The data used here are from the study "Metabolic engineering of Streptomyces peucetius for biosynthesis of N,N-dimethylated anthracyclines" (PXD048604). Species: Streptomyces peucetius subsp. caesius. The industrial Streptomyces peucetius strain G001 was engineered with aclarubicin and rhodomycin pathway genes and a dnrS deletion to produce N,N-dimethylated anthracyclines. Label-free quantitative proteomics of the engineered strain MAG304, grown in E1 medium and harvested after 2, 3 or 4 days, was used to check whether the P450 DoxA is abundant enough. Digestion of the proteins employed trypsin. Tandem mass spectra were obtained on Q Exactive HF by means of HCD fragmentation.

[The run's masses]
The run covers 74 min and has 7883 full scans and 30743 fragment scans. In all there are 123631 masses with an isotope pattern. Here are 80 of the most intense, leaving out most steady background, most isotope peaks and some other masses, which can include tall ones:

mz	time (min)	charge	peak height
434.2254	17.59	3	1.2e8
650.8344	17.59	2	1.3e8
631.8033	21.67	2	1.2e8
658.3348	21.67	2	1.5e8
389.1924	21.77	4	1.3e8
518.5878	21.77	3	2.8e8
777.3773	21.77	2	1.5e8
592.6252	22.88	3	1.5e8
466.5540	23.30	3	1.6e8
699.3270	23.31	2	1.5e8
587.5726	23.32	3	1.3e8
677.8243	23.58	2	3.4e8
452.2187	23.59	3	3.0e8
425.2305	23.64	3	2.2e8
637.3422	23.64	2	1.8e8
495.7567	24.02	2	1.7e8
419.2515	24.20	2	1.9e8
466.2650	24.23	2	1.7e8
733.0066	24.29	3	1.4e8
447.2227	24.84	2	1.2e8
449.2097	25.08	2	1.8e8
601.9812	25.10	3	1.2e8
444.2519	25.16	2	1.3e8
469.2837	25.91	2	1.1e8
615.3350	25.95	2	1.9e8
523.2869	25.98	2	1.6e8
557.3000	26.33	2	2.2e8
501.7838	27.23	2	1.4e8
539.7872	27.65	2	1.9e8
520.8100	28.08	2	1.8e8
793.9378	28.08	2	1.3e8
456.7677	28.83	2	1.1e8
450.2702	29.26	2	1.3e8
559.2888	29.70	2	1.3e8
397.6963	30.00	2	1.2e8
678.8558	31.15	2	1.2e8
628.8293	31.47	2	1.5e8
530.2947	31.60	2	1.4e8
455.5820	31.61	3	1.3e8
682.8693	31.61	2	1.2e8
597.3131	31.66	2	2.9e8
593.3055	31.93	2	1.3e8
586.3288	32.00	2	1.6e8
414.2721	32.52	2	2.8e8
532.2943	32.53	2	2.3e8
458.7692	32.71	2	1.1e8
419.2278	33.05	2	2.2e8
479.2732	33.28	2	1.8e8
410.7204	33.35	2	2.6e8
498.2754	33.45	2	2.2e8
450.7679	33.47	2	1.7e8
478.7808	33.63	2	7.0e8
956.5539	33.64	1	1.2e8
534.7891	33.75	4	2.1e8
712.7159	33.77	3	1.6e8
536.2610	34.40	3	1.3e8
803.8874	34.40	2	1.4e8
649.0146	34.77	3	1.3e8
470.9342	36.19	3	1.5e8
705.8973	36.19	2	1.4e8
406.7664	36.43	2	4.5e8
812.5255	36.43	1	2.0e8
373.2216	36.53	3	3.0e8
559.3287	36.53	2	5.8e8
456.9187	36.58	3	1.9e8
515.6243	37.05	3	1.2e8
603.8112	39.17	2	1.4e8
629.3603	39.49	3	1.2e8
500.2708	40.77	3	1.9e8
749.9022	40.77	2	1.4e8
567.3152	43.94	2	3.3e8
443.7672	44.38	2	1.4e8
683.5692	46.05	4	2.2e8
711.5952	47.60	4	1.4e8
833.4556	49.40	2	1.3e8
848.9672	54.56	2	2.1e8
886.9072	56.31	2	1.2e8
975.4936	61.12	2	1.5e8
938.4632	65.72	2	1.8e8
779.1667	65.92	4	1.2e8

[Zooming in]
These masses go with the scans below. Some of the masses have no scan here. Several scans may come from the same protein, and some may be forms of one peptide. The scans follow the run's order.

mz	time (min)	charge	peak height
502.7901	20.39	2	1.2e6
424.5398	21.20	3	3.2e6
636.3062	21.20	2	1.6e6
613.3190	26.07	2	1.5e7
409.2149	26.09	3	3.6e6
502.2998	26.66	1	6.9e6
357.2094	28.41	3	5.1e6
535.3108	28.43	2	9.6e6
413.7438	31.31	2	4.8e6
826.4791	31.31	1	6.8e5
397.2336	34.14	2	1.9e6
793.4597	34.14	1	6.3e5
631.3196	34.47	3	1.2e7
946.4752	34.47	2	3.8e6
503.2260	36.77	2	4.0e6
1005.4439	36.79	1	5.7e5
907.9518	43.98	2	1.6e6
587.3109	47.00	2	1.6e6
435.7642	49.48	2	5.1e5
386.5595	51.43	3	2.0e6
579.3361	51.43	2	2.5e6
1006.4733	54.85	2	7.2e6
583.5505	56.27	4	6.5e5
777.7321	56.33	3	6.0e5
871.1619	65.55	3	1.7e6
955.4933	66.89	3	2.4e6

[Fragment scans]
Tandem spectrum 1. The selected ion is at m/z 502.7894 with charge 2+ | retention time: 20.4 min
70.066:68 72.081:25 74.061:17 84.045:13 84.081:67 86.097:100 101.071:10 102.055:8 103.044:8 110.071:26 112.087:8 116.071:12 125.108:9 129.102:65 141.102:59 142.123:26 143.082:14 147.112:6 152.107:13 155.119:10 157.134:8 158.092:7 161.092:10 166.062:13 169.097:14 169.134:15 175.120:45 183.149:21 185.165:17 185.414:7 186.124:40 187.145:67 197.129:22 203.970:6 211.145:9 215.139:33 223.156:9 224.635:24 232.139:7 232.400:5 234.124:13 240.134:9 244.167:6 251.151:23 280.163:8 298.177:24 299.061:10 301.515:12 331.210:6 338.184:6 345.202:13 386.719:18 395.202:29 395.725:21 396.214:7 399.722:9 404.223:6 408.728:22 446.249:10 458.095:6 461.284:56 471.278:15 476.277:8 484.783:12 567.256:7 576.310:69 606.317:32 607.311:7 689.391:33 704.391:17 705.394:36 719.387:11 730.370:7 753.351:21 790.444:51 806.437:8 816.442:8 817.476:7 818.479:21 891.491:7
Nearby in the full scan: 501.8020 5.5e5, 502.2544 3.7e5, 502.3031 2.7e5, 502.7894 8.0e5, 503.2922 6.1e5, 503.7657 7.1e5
Assignment: LTTLDGTKR [99%]
Fragment ions: 74.061 immonium T; 84.081 immonium K-NH3; 86.097 immonium L/I; 112.087 immonium R-NH3; 158.092 y1-NH3+; 175.120 y1+; 187.145 a2+; 197.129 b2-H2O+; 215.139 b2+; 298.177 b3-H2O+; 345.202 y6++; 386.719 y7-H2O++; 395.725 y7++; 446.249 y8++; 461.284 y4+; 576.310 y5+; 689.391 y6+; 790.444 y7+; 891.491 y8+
Further peaks fit a co-eluting peptide: LHSVGDYGR, 2+, precursor 502.25. Ions: 232.139 y2+; 251.151 b2+; 338.184 b3+; 395.202 y3+; 567.256 y5+; 753.351 y7+

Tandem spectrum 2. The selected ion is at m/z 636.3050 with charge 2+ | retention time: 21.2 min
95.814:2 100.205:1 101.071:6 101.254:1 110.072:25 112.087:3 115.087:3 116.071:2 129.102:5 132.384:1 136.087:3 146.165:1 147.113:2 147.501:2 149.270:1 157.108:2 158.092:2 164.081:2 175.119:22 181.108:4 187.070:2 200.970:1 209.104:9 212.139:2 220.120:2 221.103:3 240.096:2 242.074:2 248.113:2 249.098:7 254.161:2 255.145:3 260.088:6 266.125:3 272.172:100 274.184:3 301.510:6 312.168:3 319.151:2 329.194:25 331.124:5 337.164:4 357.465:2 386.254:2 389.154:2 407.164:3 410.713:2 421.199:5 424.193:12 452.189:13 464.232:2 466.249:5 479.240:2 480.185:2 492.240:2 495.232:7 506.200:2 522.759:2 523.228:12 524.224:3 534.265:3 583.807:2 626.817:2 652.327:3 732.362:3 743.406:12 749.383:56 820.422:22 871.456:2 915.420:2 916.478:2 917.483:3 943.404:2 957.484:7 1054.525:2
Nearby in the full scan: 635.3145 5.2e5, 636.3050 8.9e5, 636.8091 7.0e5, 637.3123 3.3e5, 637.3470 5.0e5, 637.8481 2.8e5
Assignment: ADQHAPWHPGR [99%]
Fragment ions: 101.071 immonium Q; 110.072 immonium H; 112.087 immonium R-NH3; 157.108 y1-H2O+; 158.092 y1-NH3+; 175.119 y1+; 181.108 HA-CO internal; 187.070 b2+; 209.104 HA internal; 266.125 QH internal; 312.168 y3-NH3+; 329.194 y3+; 337.164 QHA internal; 410.713 y7++; 421.199 PWH internal; 424.193 a4+; 452.189 b4+; 466.249 y4+; 479.240 y8++; 495.232 a5+; 506.200 b5-NH3+; 523.228 b5+; 652.327 y5+; 732.362 y6-NH3+; 749.383 y6+; 820.422 y7+; 915.420 a8+; 943.404 b8+; 957.484 y8+

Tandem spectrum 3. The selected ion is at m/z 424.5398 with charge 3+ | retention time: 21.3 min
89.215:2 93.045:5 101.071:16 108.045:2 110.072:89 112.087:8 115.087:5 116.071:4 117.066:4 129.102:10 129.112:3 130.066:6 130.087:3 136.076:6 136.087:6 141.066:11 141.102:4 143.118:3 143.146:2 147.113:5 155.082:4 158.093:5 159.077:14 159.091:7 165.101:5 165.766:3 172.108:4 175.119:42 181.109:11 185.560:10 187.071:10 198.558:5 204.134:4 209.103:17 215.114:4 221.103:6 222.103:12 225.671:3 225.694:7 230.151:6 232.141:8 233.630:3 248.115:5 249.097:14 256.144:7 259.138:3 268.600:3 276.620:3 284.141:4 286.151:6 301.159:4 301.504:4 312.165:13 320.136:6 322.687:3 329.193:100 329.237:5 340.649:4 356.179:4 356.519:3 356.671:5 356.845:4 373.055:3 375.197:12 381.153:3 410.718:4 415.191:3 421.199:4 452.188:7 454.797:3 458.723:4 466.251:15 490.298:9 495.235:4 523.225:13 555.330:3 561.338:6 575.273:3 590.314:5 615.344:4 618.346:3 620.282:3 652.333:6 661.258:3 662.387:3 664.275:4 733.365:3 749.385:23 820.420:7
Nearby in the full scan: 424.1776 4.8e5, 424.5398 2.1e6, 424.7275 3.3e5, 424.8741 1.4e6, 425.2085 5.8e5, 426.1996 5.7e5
The same neutral mass as scan 2, at another charge and at about the same time. The peaks in common include that scan's b5+, y1+, y3+, y4+, y5+, y6+, y7+ and y7++.
Assignment: ADQHAPWHPGR [99%]
Fragment ions: 101.071 immonium Q; 110.072 immonium H; 112.087 immonium R-NH3; 129.112 immonium R; 155.082 PG internal; 158.093 y1-NH3+; 159.077 a2+; 159.091 immonium W; 165.101 y3++; 175.119 y1+; 181.109 HA-CO internal; 187.071 b2+; 209.103 HA internal; 215.114 y2-NH3+; 232.141 y2+; 233.630 y4++; 256.144 PW-CO internal; 284.141 PW internal; 312.165 y3-NH3+; 329.193 y3+; 375.197 y6++; 381.153 DQH internal; 410.718 y7++; 421.199 PWH internal; 452.188 b4+; 466.251 y4+; 495.235 a5+; 523.225 b5+; 575.273 PWHPG internal; 620.282 b6+; 652.333 y5+; 749.385 y6+; 820.420 y7+

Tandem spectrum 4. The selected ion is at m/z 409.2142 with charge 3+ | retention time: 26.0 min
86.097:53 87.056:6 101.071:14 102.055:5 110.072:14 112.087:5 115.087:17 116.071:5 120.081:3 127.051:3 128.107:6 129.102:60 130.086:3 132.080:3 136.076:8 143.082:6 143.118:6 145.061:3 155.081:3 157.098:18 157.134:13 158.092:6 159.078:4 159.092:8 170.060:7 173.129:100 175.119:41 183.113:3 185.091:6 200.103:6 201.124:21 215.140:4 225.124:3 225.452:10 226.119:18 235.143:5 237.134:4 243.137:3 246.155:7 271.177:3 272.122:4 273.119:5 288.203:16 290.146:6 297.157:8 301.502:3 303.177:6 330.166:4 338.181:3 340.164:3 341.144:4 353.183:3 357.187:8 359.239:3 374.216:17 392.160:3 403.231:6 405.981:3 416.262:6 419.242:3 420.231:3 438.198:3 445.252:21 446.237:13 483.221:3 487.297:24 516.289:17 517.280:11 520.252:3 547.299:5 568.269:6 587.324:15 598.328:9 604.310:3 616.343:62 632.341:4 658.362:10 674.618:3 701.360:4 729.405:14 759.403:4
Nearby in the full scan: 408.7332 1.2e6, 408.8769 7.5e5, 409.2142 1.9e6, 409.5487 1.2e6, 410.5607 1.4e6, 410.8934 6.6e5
Assignment: GVDPQAAAAAAQR [99%]
Fragment ions: 101.071 immonium Q; 112.087 immonium R-NH3; 129.102 a2+; 157.098 b2+; 158.092 y1-NH3+; 175.119 y1+; 272.122 b3+; 297.157 PQA internal; 303.177 y2+; 341.144 DPQ internal; 357.187 y3-NH3+; 374.216 y3+; 445.252 y4+; 516.289 y5+; 568.269 b6+; 587.324 y6+; 658.362 y7+; 729.405 y8+

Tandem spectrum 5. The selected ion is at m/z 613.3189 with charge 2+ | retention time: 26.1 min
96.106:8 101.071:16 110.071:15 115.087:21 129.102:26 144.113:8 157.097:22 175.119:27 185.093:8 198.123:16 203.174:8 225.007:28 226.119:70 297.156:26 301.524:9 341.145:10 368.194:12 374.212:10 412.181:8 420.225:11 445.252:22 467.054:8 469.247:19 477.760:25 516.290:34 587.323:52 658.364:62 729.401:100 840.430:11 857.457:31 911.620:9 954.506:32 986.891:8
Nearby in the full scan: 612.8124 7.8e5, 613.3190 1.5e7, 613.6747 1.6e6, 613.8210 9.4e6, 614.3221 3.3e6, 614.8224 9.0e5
The same neutral mass as scan 4, in a different charge state and at about the same time. Recurring here: scan 4's b2+, y1+, y3+, y4+, y5+, y6+, y7+ and y8+.
Assignment: GVDPQAAAAAAQR [99%]
Fragment ions: 101.071 immonium Q; 129.102 a2+; 157.097 b2+; 175.119 y1+; 198.123 PQ-CO internal; 226.119 PQ internal; 297.156 PQA internal; 341.145 DPQ internal; 368.194 PQAA internal; 374.212 y3+; 412.181 DPQA internal; 445.252 y4+; 469.247 y10-NH3++; 477.760 y10++; 516.290 y5+; 587.323 y6+; 658.364 y7+; 729.401 y8+; 840.430 y9-NH3+; 857.457 y9+; 954.506 y10+

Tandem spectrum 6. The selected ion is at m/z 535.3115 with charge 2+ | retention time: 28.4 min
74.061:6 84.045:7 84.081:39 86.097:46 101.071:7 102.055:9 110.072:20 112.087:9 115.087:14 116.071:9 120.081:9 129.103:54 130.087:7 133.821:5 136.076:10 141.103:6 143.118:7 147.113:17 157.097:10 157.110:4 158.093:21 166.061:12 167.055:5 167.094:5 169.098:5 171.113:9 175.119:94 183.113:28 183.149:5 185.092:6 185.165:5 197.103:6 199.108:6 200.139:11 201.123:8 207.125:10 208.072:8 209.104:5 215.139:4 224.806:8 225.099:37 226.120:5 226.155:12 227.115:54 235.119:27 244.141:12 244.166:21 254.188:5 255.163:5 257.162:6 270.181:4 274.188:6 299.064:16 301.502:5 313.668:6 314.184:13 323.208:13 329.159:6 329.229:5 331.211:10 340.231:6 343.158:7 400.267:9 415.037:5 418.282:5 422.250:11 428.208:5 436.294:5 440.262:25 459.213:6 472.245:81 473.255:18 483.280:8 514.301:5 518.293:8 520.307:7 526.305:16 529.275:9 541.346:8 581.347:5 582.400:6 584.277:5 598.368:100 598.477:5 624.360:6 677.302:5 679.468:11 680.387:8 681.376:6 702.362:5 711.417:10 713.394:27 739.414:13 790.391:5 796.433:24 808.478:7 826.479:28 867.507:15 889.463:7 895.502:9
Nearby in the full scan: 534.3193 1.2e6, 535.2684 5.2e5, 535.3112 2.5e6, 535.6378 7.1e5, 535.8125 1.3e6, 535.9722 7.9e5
Assignment: SRLDGPIGVR [99%]
Fragment ions: 86.097 immonium L/I; 112.087 immonium R-NH3; 129.103 GV-CO internal; 143.118 IG-CO internal; 157.097 GV internal; 157.110 y1-H2O+; 158.093 y1-NH3+; 171.113 IG internal; 175.119 y1+; 227.115 b2-NH3+; 244.141 b2+; 257.162 y2-NH3+; 270.181 IGV internal; 274.188 y2+; 313.668 b6++; 314.184 y3-NH3+; 329.229 a3+; 331.211 y3+; 483.280 y9-NH3++; 526.305 p-H2O++; 529.275 b5+; 541.346 y5+; 581.347 y6-NH3+; 598.368 y6+; 711.417 a7+; 713.394 y7+; 739.414 b7+; 796.433 b8+; 826.479 y8+; 867.507 a9+; 895.502 b9+

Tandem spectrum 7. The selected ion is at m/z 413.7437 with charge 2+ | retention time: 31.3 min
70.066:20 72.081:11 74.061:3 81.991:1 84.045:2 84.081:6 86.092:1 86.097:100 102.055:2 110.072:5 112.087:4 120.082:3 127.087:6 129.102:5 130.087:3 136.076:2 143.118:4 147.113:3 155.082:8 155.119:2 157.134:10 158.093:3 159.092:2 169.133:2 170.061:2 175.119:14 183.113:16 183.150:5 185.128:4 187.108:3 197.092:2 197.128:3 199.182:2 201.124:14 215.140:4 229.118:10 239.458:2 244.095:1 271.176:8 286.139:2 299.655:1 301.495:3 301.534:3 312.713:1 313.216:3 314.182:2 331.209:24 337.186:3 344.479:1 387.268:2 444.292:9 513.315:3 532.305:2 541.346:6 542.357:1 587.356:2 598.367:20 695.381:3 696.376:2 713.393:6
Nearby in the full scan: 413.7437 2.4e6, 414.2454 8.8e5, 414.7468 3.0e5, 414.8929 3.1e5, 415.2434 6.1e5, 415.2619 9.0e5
Relative to scan 6, this peptide measures about 243.14 Da lighter. Shared peaks include that scan's y1+, y3+, y5+, y6+ and y7+. Shifted by that mass: scan 6's b5+ to 286.139 (b3+ here).
Assignment: LDGPIGVR [99%]
Fragment ions: 70.066 immonium P; 72.081 immonium V; 86.097 immonium L/I; 112.087 immonium R-NH3; 127.087 GP-CO internal; 155.082 GP internal; 158.093 y1-NH3+; 175.119 y1+; 201.124 a2+; 229.118 b2+; 271.176 y5++; 286.139 b3+; 314.182 y3-NH3+; 331.209 y3+; 444.292 y4+; 541.346 y5+; 598.367 y6+; 695.381 y7-H2O+; 713.393 y7+

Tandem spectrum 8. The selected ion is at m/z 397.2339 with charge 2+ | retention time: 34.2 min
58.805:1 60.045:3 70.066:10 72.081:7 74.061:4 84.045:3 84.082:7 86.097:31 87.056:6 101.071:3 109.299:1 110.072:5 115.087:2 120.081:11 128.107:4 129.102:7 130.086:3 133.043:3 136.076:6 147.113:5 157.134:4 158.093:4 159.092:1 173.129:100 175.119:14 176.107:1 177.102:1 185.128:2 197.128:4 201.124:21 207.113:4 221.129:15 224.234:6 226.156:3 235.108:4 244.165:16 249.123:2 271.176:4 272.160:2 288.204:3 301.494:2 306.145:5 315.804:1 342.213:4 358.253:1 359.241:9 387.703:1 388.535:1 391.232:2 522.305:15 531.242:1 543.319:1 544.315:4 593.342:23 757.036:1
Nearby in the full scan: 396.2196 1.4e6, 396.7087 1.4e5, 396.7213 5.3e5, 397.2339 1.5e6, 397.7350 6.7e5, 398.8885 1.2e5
Assignment: SLAYALR [99%]
Fragment ions: 60.045 a1+; 86.097 immonium L/I; 136.076 immonium Y; 157.134 LA-CO internal; 158.093 y1-NH3+; 173.129 a2+; 175.119 y1+; 185.128 LA internal; 201.124 b2+; 207.113 AY-CO internal; 235.108 AY internal; 244.165 a3+; 271.176 y2-NH3+; 272.160 b3+; 288.204 y2+; 306.145 AYA internal; 342.213 y3-NH3+; 359.241 y3+; 522.305 y4+; 593.342 y5+

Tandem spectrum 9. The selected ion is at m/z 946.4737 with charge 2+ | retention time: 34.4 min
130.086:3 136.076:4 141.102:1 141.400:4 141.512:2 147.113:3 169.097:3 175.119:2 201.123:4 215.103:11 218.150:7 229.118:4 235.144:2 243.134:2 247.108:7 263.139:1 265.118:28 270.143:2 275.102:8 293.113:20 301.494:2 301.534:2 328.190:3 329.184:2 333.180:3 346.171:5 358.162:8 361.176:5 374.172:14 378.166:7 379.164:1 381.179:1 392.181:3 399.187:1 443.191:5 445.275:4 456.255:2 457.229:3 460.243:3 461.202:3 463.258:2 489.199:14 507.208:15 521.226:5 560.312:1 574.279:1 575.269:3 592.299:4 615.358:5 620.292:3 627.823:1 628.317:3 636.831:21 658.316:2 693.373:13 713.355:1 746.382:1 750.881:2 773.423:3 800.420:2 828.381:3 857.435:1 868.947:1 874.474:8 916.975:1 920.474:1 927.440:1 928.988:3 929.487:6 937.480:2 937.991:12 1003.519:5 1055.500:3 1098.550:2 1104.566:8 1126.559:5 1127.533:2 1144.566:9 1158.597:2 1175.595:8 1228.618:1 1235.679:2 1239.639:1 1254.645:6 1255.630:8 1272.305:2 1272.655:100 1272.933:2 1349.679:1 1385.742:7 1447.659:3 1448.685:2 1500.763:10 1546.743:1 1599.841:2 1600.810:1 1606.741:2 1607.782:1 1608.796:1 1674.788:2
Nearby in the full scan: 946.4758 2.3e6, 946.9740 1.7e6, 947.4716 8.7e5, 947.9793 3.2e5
Assignment: EYVDLPATETGRDVQAK [99%]
Fragment ions: 130.086 y1-NH3+; 136.076 immonium Y; 141.102 PA-CO internal; 147.113 y1+; 169.097 PA internal; 201.123 y2-NH3+; 215.103 VD internal; 218.150 y2+; 229.118 DL internal; 235.144 YV-CO internal; 263.139 YV internal; 265.118 a2+; 270.143 PAT internal; 275.102 b2-H2O+; 293.113 b2+; 329.184 y3-NH3+; 374.172 b3-H2O+; 378.166 YVD internal; 392.181 b3+; 399.187 PATE internal; 445.275 y4+; 489.199 b4-H2O+; 507.208 b4+; 592.299 a5+; 620.292 b5+; 627.823 y12-H2O++; 628.317 y12-NH3++; 636.831 y12++; 658.316 b12-NH3++; 693.373 y13++; 750.881 y14++; 773.423 y7+; 800.420 y15++; 874.474 y8+; 1003.519 y9+; 1104.566 y10+; 1175.595 y11+; 1254.645 y12-H2O+; 1255.630 y12-NH3+; 1272.655 y12+; 1385.742 y13+; 1447.659 b13+; 1500.763 y14+; 1546.743 b14+; 1599.841 y15+; 1674.788 b15+

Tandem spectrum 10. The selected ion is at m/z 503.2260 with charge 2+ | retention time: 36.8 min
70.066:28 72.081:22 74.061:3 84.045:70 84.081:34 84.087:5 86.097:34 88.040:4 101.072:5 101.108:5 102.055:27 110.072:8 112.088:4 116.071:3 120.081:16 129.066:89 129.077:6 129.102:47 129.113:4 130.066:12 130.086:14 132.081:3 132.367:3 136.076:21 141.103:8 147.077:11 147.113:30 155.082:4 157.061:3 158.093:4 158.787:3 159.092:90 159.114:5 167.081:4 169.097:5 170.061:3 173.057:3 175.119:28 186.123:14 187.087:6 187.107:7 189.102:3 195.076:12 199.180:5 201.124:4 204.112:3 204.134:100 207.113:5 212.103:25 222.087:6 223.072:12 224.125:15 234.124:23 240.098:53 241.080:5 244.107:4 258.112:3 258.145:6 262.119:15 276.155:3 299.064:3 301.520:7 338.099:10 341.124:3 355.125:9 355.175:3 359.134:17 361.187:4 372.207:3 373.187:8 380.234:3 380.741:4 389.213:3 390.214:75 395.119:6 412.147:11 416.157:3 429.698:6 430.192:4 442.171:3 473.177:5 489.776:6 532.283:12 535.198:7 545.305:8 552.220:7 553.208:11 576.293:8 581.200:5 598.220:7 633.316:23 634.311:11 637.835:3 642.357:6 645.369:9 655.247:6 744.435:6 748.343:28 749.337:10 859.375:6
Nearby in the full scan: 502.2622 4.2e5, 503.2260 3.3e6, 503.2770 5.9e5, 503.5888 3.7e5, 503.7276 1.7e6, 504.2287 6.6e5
Assignment: EQDGWWGK [99%]
Fragment ions: 84.045 immonium E-H2O; 84.081 immonium K-NH3; 88.040 immonium D; 101.072 immonium Q; 101.108 immonium K; 102.055 a1+; 129.102 y1-H2O+; 130.086 y1-NH3+; 147.113 y1+; 159.092 immonium W; 186.123 y2-H2O+; 187.107 y2-NH3+; 204.134 y2+; 240.098 b2-H2O+; 241.080 b2-NH3+; 258.112 b2+; 355.125 b3-H2O+; 359.134 DGW internal; 373.187 y3-NH3+; 390.214 y3+; 412.147 b4-H2O+; 429.698 y7-H2O++; 430.192 y7-NH3++; 576.293 y4+; 598.220 b5-H2O+; 633.316 y5+; 748.343 y6+; 859.375 y7-NH3+

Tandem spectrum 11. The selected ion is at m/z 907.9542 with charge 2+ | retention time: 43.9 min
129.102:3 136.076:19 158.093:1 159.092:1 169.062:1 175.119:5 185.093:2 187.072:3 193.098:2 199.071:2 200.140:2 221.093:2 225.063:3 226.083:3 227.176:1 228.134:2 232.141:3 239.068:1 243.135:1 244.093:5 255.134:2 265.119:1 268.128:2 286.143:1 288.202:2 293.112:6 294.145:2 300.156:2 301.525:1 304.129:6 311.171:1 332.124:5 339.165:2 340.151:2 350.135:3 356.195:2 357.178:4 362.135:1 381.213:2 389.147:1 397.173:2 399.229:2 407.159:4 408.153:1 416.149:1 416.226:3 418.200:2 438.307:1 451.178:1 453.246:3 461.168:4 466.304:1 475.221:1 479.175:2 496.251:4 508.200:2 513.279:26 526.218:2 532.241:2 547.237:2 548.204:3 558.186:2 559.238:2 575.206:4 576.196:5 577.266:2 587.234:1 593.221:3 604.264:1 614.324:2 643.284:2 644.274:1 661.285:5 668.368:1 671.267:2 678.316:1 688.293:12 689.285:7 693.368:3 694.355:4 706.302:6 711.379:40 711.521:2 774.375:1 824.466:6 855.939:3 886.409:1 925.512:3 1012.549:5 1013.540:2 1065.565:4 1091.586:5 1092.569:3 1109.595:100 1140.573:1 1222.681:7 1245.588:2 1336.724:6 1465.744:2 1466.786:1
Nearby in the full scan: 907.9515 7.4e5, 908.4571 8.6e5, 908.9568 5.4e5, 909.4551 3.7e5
Assignment: EGYENLPSTLPTPPSGR [99%]
Fragment ions: 136.076 immonium Y; 158.093 y1-NH3+; 169.062 b2-H2O+; 175.119 y1+; 185.093 PS internal; 187.072 b2+; 193.098 GY-CO internal; 200.140 NL-CO internal; 221.093 GY internal; 226.083 EN-H2O internal; 228.134 NL internal; 232.141 y2+; 244.093 EN internal; 265.119 YE-CO internal; 268.128 PST-H2O internal; 286.143 PST internal; 293.112 YE internal; 332.124 b3-H2O+; 339.165 PPSG internal; 350.135 b3+; 357.178 ENL internal; 389.147 YEN-H2O internal; 407.159 YEN internal; 416.226 y4+; 461.168 b4-H2O+; 479.175 b4+; 496.251 y5-NH3+; 513.279 y5+; 575.206 b5-H2O+; 576.196 b5-NH3+; 593.221 b5+; 614.324 y6+; 688.293 b6-H2O+; 689.285 b6-NH3+; 693.368 y7-H2O+; 694.355 y7-NH3+; 706.302 b6+; 711.379 y7+; 824.466 y8+; 925.512 y9+; 1012.549 y10+; 1091.586 y11-H2O+; 1092.569 y11-NH3+; 1109.595 y11+; 1222.681 y12+; 1336.724 y13+

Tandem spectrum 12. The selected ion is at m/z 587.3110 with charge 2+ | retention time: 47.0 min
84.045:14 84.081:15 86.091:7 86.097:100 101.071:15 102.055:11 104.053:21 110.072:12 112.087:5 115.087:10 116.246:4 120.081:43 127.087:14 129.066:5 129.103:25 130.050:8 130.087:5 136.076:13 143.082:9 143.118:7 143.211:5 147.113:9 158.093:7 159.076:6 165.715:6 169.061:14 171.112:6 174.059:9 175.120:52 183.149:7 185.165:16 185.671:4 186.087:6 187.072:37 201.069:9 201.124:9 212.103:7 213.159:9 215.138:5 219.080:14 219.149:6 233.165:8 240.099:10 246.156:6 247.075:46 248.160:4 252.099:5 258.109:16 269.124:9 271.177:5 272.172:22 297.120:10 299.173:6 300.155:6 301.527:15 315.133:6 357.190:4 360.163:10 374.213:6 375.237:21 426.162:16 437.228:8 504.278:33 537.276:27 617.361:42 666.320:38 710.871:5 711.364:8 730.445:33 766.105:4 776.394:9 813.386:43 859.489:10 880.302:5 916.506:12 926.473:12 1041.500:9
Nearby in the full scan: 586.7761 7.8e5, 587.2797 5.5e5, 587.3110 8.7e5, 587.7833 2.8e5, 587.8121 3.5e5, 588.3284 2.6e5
Assignment: EGAGELLESIR [99%]
Fragment ions: 84.045 immonium E-H2O; 86.097 immonium L/I; 102.055 a1+; 112.087 immonium R-NH3; 158.093 y1-NH3+; 159.076 a2+; 169.061 b2-H2O+; 175.120 y1+; 186.087 GAG internal; 187.072 b2+; 240.099 b3-H2O+; 258.109 b3+; 271.177 y2-NH3+; 297.120 b4-H2O+; 300.155 GEL internal; 315.133 b4+; 375.237 y3+; 426.162 b5-H2O+; 504.278 y4+; 617.361 y5+; 730.445 y6+; 859.489 y7+; 916.506 y8+
Further peaks fit a co-eluting peptide: MDLFEYQAR, 2+, precursor 586.78. Ions: 246.156 y2+; 247.075 b2+; 374.213 y3+; 537.276 y4+; 666.320 y5+; 813.386 y6+; 926.473 y7+; 1041.500 y8+

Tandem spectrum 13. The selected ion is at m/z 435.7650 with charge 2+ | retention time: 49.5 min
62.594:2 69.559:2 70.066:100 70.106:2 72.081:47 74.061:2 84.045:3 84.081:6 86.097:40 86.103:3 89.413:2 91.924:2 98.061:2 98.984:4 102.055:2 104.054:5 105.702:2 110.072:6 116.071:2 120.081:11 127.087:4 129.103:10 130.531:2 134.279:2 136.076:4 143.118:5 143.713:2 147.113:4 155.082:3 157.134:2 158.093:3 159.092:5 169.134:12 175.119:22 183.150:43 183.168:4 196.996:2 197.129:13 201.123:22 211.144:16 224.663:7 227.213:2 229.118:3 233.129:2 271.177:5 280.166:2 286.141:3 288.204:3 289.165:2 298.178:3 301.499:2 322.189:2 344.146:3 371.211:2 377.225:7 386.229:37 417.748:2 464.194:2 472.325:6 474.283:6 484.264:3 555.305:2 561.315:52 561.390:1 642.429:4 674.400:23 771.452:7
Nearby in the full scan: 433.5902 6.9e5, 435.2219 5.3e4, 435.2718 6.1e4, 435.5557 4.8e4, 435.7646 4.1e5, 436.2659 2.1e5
Assignment: VPLSWLR [99%]
Fragment ions: 70.066 immonium P; 72.081 immonium V; 86.097 immonium L/I; 158.093 y1-NH3+; 159.092 immonium W; 169.134 a2+; 175.119 y1+; 183.150 PL-CO internal; 197.129 b2+; 201.123 LS internal; 211.144 PL internal; 271.177 y2-NH3+; 280.166 PLS-H2O internal; 288.204 y2+; 298.178 PLS internal; 377.225 y6-H2O++; 386.229 y6++; 474.283 y3+; 561.315 y4+; 674.400 y5+; 771.452 y6+

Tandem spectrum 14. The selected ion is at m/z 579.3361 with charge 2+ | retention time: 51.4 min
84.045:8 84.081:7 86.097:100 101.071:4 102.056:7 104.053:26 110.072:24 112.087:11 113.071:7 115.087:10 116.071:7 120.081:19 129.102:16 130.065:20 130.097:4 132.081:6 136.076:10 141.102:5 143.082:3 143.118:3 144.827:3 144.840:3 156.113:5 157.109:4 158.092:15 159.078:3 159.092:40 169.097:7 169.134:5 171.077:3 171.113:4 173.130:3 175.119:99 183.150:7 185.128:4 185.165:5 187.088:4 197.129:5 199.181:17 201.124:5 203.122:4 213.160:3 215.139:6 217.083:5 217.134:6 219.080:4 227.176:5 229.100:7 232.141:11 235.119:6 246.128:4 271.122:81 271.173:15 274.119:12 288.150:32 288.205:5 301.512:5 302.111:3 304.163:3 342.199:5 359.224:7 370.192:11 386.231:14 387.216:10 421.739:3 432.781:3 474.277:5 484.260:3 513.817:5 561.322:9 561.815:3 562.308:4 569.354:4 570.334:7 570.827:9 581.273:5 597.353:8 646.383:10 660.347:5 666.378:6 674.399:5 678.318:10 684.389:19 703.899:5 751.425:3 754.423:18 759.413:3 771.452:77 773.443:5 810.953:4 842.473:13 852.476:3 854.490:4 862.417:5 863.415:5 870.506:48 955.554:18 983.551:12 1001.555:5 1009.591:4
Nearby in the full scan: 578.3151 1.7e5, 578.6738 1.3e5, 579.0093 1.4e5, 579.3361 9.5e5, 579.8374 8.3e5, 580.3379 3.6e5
Relative to scan 13, the neutral mass is about 287.14 Da heavier. Shared peaks include that scan's y1+, y2+, y3+, y4+, y5+, y6+ and y6++.
Assignment: MRVPLSWLR [99%]
Fragment ions: 86.097 immonium L/I; 104.053 immonium M; 112.087 immonium R-NH3; 157.109 y1-H2O+; 158.092 y1-NH3+; 159.092 immonium W; 169.134 VP-CO internal; 173.130 LS-CO internal; 175.119 y1+; 197.129 VP internal; 201.124 LS internal; 271.122 b2-NH3+; 271.173 y2-NH3+; 274.119 SW internal; 288.150 b2+; 288.205 y2+; 359.224 a3+; 370.192 b3-NH3+; 386.231 y6++; 387.216 b3+; 474.277 y3+; 484.260 PLSW internal; 513.817 y8++; 561.322 y4+; 570.334 p-H2O++; 570.827 p-NH3++; 597.353 b5+; 666.378 b6-H2O+; 674.399 y5+; 684.389 b6+; 754.423 y6-NH3+; 771.452 y6+; 870.506 y7+; 955.554 a8+; 983.551 b8+; 1009.591 y8-NH3+

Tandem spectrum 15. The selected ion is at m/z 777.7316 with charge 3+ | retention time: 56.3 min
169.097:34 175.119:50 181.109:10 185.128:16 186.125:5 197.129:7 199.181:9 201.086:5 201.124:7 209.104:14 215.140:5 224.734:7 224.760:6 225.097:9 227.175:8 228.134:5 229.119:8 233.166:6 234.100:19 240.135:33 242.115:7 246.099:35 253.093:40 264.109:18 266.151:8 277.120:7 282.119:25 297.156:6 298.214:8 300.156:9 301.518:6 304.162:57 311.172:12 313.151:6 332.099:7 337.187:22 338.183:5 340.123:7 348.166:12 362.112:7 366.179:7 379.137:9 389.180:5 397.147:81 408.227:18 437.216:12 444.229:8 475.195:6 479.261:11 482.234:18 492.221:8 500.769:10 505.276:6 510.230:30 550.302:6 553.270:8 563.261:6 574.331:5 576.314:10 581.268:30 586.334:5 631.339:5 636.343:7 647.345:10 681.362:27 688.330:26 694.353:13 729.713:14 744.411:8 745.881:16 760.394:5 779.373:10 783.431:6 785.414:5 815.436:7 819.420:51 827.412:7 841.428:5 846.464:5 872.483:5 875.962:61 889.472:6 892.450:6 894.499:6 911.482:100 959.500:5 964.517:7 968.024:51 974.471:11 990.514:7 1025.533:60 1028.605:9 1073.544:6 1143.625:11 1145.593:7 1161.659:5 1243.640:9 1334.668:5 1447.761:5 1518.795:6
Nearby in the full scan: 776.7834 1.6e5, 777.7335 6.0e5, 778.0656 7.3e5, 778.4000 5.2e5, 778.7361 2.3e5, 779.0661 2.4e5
Assignment: GSHDLALFETGLVFRPTGEER [99%]
Fragment ions: 175.119 y1+; 185.128 LA internal; 201.124 DL-CO internal; 225.097 SH internal; 229.119 DL internal; 253.093 HD internal; 264.109 b3-H2O+; 277.120 FE internal; 282.119 b3+; 298.214 LAL internal; 300.156 DLA internal; 304.162 y2+; 340.123 SHD internal; 366.179 HDL internal; 379.137 b4-H2O+; 397.147 b4+; 437.216 HDLA internal; 482.234 a5+; 492.221 b5-H2O+; 510.230 b5+; 553.270 a6+; 563.261 b6-H2O+; 581.268 b6+; 681.362 y12++; 688.330 y6+; 694.353 b7+; 729.713 y19+++; 745.881 y13++; 819.420 y14++; 827.412 y7-NH3+; 841.428 b8+; 875.962 y15++; 911.482 y16++; 959.500 y17-NH3++; 968.024 y17++; 974.471 y8-NH3+; 1025.533 y18++; 1073.544 y9-NH3+; 1243.640 y11-NH3+

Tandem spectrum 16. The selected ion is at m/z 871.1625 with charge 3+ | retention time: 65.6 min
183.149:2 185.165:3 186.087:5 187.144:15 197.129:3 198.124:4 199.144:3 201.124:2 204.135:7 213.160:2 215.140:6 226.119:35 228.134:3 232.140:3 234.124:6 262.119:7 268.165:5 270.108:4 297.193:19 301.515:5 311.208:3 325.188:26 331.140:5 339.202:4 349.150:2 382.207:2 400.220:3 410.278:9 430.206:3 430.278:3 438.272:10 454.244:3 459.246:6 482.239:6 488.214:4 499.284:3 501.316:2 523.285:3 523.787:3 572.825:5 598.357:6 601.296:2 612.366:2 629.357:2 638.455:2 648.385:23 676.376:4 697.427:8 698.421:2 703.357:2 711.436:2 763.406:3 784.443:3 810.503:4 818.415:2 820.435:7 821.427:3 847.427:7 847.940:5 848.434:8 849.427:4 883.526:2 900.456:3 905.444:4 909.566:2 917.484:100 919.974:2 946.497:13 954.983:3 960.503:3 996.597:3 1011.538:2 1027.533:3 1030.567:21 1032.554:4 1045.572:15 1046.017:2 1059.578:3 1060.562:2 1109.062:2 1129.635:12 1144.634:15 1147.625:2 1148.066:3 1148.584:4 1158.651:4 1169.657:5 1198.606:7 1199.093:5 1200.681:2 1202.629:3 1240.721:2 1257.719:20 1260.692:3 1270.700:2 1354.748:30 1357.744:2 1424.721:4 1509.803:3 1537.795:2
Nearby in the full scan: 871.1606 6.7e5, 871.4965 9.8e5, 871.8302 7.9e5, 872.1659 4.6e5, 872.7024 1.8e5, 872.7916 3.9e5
Assignment: NFSVGDKVVVVLPGAVLPGDFAIAAR [99%]
Fragment ions: 185.165 VL-CO internal; 199.144 VV internal; 213.160 VL internal; 226.119 PGA internal; 228.134 GAV internal; 234.124 a2+; 262.119 b2+; 268.165 LPG internal; 270.108 PGD internal; 325.188 PGAV internal; 331.140 b3-H2O+; 339.202 LPGA internal; 349.150 b3+; 382.207 y7++; 400.220 VGDK internal; 430.206 b4-H2O+; 430.278 y4+; 438.272 PGAVL internal; 459.246 y9++; 488.214 b5-NH3+; 501.316 y5+; 523.285 b10++; 523.787 b10++ isotope; 572.825 b11++; 601.296 PGDFAI internal; 629.357 b12++; 648.385 y6+; 763.406 y7+; 820.435 y8+; 847.427 b8+; 900.456 y9-NH3+; 917.484 y9+; 946.497 b9+; 996.597 y20++; 1030.567 y10+; 1045.572 b10+; 1129.635 y11+; 1144.634 b11+; 1200.681 y12+; 1240.721 y25-NH3++; 1257.719 b12+; 1354.748 b13+

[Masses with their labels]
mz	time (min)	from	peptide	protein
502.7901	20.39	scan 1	LTTLDGTKR	pheT
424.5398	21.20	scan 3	ADQHAPWHPGR	pheT
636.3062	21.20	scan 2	ADQHAPWHPGR	pheT
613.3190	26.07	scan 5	GVDPQAAAAAAQR	pheT
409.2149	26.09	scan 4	GVDPQAAAAAAQR	pheT
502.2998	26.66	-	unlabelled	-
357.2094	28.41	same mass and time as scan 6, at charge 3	SRLDGPIGVR	pheT
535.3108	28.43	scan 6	SRLDGPIGVR	pheT
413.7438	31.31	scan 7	LDGPIGVR	pheT
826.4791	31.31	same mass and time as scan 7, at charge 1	LDGPIGVR	pheT
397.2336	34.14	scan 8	SLAYALR	pheT
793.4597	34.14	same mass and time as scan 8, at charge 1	SLAYALR	pheT
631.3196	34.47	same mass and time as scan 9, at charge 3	EYVDLPATETGRDVQAK	pheT
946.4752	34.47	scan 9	EYVDLPATETGRDVQAK	pheT
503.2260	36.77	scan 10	EQDGWWGK	pheT
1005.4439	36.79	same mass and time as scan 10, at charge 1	EQDGWWGK	pheT
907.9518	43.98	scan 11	EGYENLPSTLPTPPSGR	pheT
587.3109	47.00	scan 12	EGAGELLESIR	pheT
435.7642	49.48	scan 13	VPLSWLR	pheT
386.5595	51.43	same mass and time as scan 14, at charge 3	MRVPLSWLR	pheT
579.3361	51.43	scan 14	MRVPLSWLR	pheT
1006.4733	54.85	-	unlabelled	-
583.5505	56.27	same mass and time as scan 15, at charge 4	GSHDLALFETGLVFRPTGEER	pheT
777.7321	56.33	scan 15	GSHDLALFETGLVFRPTGEER	pheT
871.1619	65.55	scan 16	NFSVGDKVVVVLPGAVLPGDFAIAAR	pheT
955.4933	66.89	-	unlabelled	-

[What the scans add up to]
- Scans 1, 2, 3, 4, 5, 6, 7, 8, 9, 10, 11, 12, 13, 14, 15 and 16: 14 peptides of Phenylalanine--tRNA ligase beta subunit (pheT, A0ABY6I5A8). These scans cover residues 1-26, 91-116, 279-288, 296-304, 378-390, 481-497, 579-599, 638-645, 673-683, 770-780 and 796-802 of its 837 residues.